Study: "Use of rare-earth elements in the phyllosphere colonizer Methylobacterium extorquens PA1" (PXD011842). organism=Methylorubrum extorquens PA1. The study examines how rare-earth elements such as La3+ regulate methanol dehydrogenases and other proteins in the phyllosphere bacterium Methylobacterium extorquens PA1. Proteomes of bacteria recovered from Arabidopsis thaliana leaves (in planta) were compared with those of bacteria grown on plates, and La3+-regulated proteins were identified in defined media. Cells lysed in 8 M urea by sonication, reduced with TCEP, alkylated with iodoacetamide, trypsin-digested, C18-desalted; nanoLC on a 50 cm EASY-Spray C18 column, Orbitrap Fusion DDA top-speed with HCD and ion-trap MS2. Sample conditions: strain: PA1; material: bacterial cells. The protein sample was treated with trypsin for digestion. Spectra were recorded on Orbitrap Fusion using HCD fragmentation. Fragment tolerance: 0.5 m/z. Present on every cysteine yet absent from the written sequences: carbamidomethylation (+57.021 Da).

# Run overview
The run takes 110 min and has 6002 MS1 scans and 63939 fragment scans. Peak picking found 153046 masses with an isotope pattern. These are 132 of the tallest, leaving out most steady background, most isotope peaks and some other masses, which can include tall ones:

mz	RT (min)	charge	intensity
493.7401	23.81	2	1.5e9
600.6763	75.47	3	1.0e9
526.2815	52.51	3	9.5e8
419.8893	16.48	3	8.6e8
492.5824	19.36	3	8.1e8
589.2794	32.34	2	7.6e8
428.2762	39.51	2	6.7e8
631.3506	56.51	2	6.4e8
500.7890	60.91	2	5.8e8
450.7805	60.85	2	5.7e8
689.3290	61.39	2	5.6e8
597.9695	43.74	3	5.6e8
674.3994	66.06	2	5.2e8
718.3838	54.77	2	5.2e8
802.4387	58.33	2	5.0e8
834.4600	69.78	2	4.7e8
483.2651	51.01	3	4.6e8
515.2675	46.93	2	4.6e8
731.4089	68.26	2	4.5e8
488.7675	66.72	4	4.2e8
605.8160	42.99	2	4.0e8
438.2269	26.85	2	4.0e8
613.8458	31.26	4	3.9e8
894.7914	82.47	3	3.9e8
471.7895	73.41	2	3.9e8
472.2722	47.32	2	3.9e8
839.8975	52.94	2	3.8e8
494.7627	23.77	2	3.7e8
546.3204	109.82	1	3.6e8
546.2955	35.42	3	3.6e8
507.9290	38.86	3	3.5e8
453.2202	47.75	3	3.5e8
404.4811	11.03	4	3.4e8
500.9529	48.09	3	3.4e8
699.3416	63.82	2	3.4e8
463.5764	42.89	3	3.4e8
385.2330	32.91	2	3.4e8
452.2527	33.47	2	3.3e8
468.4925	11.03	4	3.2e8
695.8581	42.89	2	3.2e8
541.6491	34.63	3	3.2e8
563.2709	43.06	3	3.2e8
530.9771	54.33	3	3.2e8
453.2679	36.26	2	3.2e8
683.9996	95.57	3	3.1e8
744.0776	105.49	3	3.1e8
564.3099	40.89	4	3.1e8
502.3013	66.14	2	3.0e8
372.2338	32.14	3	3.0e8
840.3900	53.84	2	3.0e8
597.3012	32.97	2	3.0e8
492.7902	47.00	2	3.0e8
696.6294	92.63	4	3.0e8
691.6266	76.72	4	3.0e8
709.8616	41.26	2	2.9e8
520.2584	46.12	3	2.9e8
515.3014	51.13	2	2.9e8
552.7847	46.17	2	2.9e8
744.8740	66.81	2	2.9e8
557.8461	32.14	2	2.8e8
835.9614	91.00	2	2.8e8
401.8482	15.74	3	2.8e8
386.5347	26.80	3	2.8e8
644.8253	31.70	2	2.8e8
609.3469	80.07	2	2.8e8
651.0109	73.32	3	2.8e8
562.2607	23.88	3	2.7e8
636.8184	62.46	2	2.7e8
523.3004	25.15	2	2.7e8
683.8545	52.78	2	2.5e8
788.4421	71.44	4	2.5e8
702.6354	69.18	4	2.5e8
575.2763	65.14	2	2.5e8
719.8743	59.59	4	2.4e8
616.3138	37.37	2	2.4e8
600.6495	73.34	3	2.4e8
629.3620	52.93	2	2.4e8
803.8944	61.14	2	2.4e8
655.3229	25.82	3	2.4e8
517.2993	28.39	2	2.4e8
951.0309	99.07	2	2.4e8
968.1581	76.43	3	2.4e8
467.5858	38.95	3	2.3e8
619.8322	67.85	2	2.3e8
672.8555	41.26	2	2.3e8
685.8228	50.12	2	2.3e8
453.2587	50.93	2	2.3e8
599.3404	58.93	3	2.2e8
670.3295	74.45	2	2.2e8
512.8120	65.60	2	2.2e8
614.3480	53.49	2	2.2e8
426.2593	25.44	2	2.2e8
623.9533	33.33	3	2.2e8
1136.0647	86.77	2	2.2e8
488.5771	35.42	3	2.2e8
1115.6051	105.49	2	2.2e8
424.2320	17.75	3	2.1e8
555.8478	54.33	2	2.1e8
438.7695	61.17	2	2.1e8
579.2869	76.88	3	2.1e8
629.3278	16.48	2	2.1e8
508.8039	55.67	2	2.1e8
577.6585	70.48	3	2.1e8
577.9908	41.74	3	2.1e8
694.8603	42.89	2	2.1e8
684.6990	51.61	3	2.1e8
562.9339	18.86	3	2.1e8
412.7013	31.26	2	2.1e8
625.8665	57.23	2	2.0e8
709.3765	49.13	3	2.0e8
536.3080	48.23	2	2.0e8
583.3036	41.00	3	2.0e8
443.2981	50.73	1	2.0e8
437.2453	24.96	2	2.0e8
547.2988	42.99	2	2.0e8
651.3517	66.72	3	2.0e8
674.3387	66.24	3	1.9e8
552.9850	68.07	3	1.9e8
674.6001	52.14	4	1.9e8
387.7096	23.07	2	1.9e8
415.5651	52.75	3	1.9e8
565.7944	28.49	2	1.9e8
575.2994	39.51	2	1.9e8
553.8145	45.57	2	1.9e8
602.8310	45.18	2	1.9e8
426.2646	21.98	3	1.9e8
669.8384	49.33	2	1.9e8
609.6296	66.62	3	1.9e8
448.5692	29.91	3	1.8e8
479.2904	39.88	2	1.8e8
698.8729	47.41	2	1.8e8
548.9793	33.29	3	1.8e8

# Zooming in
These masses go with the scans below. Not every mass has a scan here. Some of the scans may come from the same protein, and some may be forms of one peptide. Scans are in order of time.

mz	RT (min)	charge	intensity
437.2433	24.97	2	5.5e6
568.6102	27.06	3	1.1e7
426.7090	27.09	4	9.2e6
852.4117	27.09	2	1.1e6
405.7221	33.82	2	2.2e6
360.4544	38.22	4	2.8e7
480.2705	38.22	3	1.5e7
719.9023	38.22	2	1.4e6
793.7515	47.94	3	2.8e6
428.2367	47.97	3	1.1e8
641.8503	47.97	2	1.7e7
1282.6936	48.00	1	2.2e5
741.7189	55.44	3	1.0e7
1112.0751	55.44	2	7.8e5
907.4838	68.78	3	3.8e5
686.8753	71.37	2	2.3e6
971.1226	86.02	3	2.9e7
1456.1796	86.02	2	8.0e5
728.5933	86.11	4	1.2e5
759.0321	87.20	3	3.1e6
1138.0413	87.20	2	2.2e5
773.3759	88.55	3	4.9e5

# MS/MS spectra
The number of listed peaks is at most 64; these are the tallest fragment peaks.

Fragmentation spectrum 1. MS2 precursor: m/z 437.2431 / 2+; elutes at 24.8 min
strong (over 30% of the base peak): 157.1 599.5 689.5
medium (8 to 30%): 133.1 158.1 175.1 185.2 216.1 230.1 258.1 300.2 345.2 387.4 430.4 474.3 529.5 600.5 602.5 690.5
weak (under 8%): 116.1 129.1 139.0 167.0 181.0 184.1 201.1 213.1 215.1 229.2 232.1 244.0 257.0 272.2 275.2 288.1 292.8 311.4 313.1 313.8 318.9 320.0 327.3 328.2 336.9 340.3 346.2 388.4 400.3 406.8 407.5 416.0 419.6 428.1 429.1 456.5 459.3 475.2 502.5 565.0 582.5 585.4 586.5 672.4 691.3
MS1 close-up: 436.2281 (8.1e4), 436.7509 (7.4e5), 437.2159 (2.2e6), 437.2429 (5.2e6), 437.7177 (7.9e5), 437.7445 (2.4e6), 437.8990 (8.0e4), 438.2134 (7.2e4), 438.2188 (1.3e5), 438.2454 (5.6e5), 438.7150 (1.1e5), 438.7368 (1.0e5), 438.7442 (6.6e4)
Explained peaks: 157.1 -> a2 or y1-H2O, 689.5 -> y6, 474.3 -> y4, 690.5 -> y6 13C, 345.2 -> y3, 185.2 -> b2, 175.1 -> y1, 602.5 -> y5, 232.1 -> y2, 585.4 -> y5-NH3, 475.2 -> y4 13C, 328.2 -> y3-NH3, 400.3 -> b4, 272.2 -> b3, 586.5 -> y5-NH3 13C
Possible peptides:
1. AISQELGR (confidence 0.99)
Protein: Serine hydroxymethyltransferase (glyA, A9VYW6, Methylorubrum extorquens)

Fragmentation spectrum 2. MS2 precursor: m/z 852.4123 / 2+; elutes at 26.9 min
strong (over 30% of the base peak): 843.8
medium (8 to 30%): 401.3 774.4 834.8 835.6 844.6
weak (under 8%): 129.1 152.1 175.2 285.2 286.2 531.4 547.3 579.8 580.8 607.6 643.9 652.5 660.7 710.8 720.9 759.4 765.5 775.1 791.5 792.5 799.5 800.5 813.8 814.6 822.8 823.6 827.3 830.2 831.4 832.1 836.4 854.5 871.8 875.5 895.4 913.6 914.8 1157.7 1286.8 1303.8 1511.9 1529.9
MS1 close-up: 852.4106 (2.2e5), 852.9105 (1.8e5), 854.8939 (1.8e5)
Explained peaks: 843.8 -> precursor-H2O++, 401.3 -> b3, 774.4 -> y12++ or y6-NH3, 791.5 -> y6, 175.2 -> y1, 1303.8 -> y10, 913.6 -> b7, 531.4 -> y4, 914.8 -> b7 13C
Possible peptides:
1. REDQRIDMEQVER (confidence 0.99)
Protein: Serine hydroxymethyltransferase (glyA, A9VYW6, Methylorubrum extorquens)

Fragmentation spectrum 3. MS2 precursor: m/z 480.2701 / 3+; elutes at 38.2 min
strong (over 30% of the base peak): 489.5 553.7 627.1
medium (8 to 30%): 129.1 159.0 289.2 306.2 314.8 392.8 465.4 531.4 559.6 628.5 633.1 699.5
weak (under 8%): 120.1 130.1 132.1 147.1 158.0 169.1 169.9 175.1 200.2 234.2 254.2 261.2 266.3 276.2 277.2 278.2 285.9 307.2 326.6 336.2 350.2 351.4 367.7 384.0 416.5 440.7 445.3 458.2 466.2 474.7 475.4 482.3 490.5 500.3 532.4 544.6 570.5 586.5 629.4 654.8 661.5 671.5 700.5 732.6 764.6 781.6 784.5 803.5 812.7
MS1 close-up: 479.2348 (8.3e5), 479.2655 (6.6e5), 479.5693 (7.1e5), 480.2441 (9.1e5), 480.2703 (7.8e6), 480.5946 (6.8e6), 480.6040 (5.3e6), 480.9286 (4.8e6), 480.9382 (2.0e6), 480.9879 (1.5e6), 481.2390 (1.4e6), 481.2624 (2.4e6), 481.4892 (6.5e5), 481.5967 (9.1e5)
Explained peaks: 489.5 -> y8++, 553.7 -> y9++, 627.1 -> y10++, 159.0 -> W immonium, 531.4 -> y4, 306.2 -> a2, 633.1 -> b10++, 175.1 -> y1, 532.4 -> y4 13C, 781.6 -> y6, 120.1 -> F immonium
Possible peptides:
1. WFKPVSYTVRR (confidence 0.99)
Protein: Serine hydroxymethyltransferase (glyA, A9VYW6, Methylorubrum extorquens)

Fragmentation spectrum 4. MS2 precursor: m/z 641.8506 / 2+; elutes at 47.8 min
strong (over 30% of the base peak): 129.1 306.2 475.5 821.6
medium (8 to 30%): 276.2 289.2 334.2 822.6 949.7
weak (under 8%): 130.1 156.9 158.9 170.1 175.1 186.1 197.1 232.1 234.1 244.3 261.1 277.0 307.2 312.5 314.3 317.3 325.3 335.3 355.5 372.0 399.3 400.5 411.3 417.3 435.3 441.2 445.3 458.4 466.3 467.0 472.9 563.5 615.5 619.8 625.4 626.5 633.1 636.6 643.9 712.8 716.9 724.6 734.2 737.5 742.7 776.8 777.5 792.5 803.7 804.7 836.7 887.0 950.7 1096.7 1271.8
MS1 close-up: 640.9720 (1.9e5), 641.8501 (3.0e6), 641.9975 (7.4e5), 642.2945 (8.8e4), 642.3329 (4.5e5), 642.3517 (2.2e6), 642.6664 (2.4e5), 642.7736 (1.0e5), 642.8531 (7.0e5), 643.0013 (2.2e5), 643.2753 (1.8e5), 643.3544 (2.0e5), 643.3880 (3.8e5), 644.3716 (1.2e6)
Relative to scan 3, the neutral mass is about 156.10 Da lighter. The peaks in common include scan 3's y1. Shifted by that mass, divided by the ion's charge: that scan's y6 to 625.4 (y5 here), y8++ to 411.3 (y7++ here), y9++ to 475.5 (y8++ here).
Explained peaks: 821.6 -> y7, 475.5 -> y8++, 306.2 -> a2, 822.6 -> y7 13C, 334.2 -> b2, 949.7 -> y8, 625.4 -> y5, 411.3 -> y7++, 445.3 -> b3-NH3, 950.7 -> y8 13C, 175.1 -> y1, 724.6 -> y6, 633.1 -> precursor-H2O++, 1096.7 -> y9, 626.5 -> y5 13C
Possible peptides:
1. WFKPVSYTVR (confidence 0.99)
Protein: Serine hydroxymethyltransferase (glyA, A9VYW6, Methylorubrum extorquens)

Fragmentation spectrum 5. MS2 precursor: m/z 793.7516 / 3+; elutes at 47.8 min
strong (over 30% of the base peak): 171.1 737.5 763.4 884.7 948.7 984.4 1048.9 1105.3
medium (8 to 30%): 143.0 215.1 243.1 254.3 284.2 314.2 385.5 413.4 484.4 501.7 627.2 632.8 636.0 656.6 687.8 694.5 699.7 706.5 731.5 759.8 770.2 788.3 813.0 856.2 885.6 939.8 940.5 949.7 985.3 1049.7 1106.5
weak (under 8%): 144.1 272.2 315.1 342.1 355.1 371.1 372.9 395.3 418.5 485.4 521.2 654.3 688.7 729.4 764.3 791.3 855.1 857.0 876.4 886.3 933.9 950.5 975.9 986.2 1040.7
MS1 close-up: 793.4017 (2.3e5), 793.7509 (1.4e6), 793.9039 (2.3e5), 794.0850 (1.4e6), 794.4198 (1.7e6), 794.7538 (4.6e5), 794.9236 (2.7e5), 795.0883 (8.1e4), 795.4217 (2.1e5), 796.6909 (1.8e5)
Explained peaks: 984.4 -> y18++, 884.7 -> y16++, 948.7 -> y17++, 1048.9 -> y19++, 1105.3 -> y20++, 737.5 -> y20+++ or b14++, 763.4 -> y13++, 171.1 -> b2, 656.6 -> b13++ or y18+++, 699.7 -> y19+++, 284.2 -> b3, 243.1 -> y4++ or b5++, 143.0 -> a2, 484.4 -> b5, 706.5 -> y12++, 632.8 -> y17+++, 413.4 -> b4, 314.2 -> y2-NH3, 770.2 -> y21+++, 856.2 -> y15++, 371.1 -> y3-NH3, 395.3 -> b4-H2O
Possible peptides:
1. AVLEAQGSVLTNKYAEGYPGRR (confidence 0.99)
Protein: Serine hydroxymethyltransferase (glyA, A9VYW6, Methylorubrum extorquens)

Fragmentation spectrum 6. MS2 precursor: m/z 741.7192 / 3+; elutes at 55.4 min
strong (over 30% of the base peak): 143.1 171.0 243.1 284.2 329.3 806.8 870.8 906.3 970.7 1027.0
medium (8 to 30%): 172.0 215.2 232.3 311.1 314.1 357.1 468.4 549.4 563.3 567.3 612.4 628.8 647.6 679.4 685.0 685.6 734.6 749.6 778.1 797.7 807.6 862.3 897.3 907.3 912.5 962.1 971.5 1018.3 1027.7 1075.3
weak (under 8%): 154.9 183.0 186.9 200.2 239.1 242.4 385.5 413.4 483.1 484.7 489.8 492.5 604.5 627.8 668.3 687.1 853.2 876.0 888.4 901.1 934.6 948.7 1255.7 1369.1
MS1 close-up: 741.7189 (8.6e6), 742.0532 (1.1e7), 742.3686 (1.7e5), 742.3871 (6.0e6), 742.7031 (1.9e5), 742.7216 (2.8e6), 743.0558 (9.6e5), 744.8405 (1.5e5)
Relative to scan 5, this peptide measures about 156.10 Da lighter. Shared peaks include that scan's b2, b3 and b4. Moved by the same mass, divided by the ion's charge: that scan's y12++ to 628.8 (y11++ here), y13++ to 685.0 (y12++ here), y15++ to 778.1 (y14++ here), y16++ to 806.8 (y15++ here), y17++ to 870.8 (y16++ here).
Explained peaks: 906.3 -> y17++, 970.7 -> y18++, 806.8 -> y15++, 171.0 -> b2, 143.1 -> a2, 870.8 -> y16++, 1027.0 -> y19++, 329.3 -> y3, 284.2 -> b3, 749.6 -> y7, 549.4 -> y5, 778.1 -> y14++, 215.2 -> y2-NH3, 797.7 -> y15-H2O++, 685.0 -> y12++, 628.8 -> y11++, 912.5 -> y8, 232.3 -> y2, 612.4 -> b6, 1018.3 -> y19-H2O++, 647.6 -> b13-H2O++ or y18+++, 734.6 -> y13++, 604.5 -> y17+++, 1255.7 -> y11, 413.4 -> b4
Possible peptides:
1. AVLEAQGSVLTNKYAEGYPGR (confidence 0.99)
Protein: Serine hydroxymethyltransferase (glyA, A9VYW6, Methylorubrum extorquens)

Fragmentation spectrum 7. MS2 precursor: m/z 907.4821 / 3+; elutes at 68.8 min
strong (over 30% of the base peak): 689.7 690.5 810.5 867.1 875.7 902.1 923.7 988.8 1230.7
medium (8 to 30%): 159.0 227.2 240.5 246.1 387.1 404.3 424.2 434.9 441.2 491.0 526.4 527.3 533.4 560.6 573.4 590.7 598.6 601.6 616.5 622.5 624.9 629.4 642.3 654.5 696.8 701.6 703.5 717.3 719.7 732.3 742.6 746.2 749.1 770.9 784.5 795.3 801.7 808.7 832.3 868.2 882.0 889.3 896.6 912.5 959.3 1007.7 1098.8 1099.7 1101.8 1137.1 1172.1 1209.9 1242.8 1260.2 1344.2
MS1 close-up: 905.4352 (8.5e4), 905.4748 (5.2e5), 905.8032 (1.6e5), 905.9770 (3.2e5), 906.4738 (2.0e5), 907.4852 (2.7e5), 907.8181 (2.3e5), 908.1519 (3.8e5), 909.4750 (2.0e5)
Explained peaks: 689.7 -> b12++, 867.1 -> b15++, 810.5 -> b14++, 923.7 -> b16++, 875.7 -> y8, 988.8 -> y9, 959.3 -> b17++, 746.2 -> b13++, 717.3 -> y6, 1101.8 -> y10, 801.7 -> b14-H2O++
Possible peptides:
1. AISQELGRQQHEIELIASENIVSR (confidence 0.90)
Protein: Serine hydroxymethyltransferase (glyA, A9VYW6, Methylorubrum extorquens)

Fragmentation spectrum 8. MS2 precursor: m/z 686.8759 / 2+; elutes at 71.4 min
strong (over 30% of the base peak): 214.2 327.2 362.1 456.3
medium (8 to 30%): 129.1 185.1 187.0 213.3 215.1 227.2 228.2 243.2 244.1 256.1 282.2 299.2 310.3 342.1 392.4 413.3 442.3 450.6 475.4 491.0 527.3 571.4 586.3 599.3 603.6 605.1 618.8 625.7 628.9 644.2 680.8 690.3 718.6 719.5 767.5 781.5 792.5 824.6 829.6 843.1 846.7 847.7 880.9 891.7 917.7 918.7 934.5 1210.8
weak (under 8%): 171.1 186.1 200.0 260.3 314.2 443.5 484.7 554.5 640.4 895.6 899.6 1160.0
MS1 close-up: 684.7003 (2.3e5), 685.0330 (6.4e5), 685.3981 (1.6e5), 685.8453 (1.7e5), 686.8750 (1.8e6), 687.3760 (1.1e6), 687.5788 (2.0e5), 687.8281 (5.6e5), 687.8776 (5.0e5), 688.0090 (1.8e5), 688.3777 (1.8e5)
Explained peaks: 214.2 -> b2, 327.2 -> b3, 456.3 -> b4, 362.1 -> y3, 917.7 -> y9, 718.6 -> y7, 475.4 -> y4, 299.2 -> a3, 527.3 -> b5, 243.2 -> y2-H2O, 918.7 -> y9 13C, 846.7 -> y8, 781.5 -> b8-H2O, 129.1 -> y1-H2O, 899.6 -> y9-H2O
Possible peptides:
1. (carb)-AVLEAQGSVLTNK (confidence 0.90)
Protein: Serine hydroxymethyltransferase (glyA, A9VYW6, Methylorubrum extorquens)

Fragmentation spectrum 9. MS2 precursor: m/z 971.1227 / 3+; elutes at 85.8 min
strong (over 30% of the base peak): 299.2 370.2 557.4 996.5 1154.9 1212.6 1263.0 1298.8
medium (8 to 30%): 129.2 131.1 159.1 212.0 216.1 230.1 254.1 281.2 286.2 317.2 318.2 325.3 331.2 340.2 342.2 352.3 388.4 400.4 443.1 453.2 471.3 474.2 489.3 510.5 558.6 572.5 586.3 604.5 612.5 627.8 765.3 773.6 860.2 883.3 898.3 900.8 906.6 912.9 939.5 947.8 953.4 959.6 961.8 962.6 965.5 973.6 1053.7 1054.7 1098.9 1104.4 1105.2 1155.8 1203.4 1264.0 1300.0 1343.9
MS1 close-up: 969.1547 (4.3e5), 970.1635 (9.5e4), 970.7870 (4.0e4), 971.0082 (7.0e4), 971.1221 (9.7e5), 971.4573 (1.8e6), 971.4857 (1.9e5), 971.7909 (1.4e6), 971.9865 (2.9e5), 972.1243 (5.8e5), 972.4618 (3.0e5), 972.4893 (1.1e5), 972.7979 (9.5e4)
Explained peaks: 557.4 -> y5, 1263.0 -> y23++, 1154.9 -> y21++, 370.2 -> b5-H2O, 299.2 -> b4-H2O, 965.5 -> precursor-H2O+++, 973.6 -> y9, 131.1 -> a2, 1104.4 -> y20++, 159.1 -> b2, 317.2 -> b4, 558.6 -> y5 13C, 1053.7 -> y19++, 216.1 -> b3, 471.3 -> b6-H2O, 604.5 -> b7, 388.4 -> b5, 331.2 -> y3, 939.5 -> y17++, 586.3 -> b7-H2O, 489.3 -> b6, 612.5 -> y11++, 773.6 -> y7, 129.2 -> y1-H2O, 510.5 -> y14+++
Possible peptides:
1. SAGTATDTTDLDSFFSAHLAETDPEIAK (confidence 0.99)
Protein: Serine hydroxymethyltransferase (glyA, A9VYW6, Methylorubrum extorquens)

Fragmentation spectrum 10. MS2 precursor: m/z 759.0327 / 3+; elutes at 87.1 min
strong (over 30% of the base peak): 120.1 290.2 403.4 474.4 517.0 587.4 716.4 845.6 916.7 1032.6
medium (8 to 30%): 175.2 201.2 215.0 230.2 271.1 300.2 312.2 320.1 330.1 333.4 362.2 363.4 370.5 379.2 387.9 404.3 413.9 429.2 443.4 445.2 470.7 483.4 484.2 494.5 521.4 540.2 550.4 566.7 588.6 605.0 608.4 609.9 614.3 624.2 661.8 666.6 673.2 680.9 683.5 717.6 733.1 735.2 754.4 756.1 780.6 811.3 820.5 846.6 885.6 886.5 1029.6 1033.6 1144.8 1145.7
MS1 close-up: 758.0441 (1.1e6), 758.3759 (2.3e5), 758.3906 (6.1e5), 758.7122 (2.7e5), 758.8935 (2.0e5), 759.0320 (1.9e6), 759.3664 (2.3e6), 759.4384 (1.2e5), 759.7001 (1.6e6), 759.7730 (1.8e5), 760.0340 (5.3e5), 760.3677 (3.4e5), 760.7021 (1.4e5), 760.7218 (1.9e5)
Explained peaks: 517.0 -> b8++, 474.4 -> y4, 120.1 -> F immonium, 845.6 -> y7, 916.7 -> y8, 587.4 -> y5, 403.4 -> y3, 1032.6 -> b8, 290.2 -> y2, 716.4 -> y6, 885.6 -> b7, 846.6 -> y7 13C, 175.2 -> y1, 443.4 -> b7++, 624.2 -> b10++, 566.7 -> b9++, 1033.6 -> b8 13C, 483.4 -> b3, 780.6 -> b13++, 886.5 -> b7 13C, 404.3 -> y3 13C, 1144.8 -> y10, 1029.6 -> y9, 1145.7 -> y10 13C, 540.2 -> b4
Possible peptides:
1. RYYGGCQFVDIAEELAIDR (confidence 0.99)
Protein: Serine hydroxymethyltransferase (glyA, A9VYW6, Methylorubrum extorquens)

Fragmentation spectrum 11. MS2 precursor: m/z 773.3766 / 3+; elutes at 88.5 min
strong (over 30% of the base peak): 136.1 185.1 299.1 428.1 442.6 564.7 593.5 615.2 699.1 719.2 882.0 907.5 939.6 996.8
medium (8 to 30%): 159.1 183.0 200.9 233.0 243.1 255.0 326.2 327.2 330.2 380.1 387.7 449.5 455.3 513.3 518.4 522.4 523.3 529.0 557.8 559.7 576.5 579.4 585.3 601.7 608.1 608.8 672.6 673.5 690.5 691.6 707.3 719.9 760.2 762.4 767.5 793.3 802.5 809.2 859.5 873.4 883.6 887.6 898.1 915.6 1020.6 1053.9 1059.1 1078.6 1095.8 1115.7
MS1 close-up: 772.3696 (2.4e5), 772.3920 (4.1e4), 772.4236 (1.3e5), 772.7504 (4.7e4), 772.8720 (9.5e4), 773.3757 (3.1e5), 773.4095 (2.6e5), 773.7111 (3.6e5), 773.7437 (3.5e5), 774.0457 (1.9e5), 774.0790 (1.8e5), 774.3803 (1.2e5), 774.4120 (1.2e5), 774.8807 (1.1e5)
Explained peaks: 299.1 -> a2, 996.8 -> y18++, 136.1 -> Y immonium, 615.2 -> y11++, 593.5 -> b10-H2O++, 719.2 -> y19+++, 939.6 -> y16++, 673.5 -> y6, 327.2 -> b2, 672.6 -> y12++, 585.3 -> y5-NH3, 1115.7 -> y10, 915.6 -> y8
Possible peptides:
1. YYGGCQFVDIAEELAIDRAK (confidence 0.90)
Protein: Serine hydroxymethyltransferase (glyA, A9VYW6, Methylorubrum extorquens)

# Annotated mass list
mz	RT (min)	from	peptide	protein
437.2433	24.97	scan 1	AISQELGR	glyA
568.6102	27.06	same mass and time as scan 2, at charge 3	REDQRIDMEQVER	glyA
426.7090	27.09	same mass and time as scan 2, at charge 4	REDQRIDMEQVER	glyA
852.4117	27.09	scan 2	REDQRIDMEQVER	glyA
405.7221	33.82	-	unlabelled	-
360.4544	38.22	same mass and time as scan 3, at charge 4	WFKPVSYTVRR	glyA
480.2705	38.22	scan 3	WFKPVSYTVRR	glyA
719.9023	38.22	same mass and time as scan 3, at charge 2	WFKPVSYTVRR	glyA
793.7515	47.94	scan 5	AVLEAQGSVLTNKYAEGYPGRR	glyA
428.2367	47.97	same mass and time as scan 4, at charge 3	WFKPVSYTVR	glyA
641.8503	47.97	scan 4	WFKPVSYTVR	glyA
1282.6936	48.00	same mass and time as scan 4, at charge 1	WFKPVSYTVR	glyA
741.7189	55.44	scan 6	AVLEAQGSVLTNKYAEGYPGR	glyA
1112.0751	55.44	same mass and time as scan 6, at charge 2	AVLEAQGSVLTNKYAEGYPGR	glyA
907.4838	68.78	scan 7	AISQELGRQQHEIELIASENIVSR	glyA
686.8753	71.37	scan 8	(carb)-AVLEAQGSVLTNK	glyA
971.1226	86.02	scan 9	SAGTATDTTDLDSFFSAHLAETDPEIAK	glyA
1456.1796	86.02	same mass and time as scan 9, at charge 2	SAGTATDTTDLDSFFSAHLAETDPEIAK	glyA
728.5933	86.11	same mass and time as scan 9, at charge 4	SAGTATDTTDLDSFFSAHLAETDPEIAK	glyA
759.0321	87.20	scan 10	RYYGGCQFVDIAEELAIDR	glyA
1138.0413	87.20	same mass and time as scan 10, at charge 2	RYYGGCQFVDIAEELAIDR	glyA
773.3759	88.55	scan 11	YYGGCQFVDIAEELAIDRAK	glyA

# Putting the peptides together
- Scans 1, 2, 3, 4, 5, 6, 7, 8, 9, 10 and 11: 11 peptides of Serine hydroxymethyltransferase (glyA, A9VYW6, Methylorubrum extorquens). These scans cover residues 2-95 and 151-173 of its 434 residues.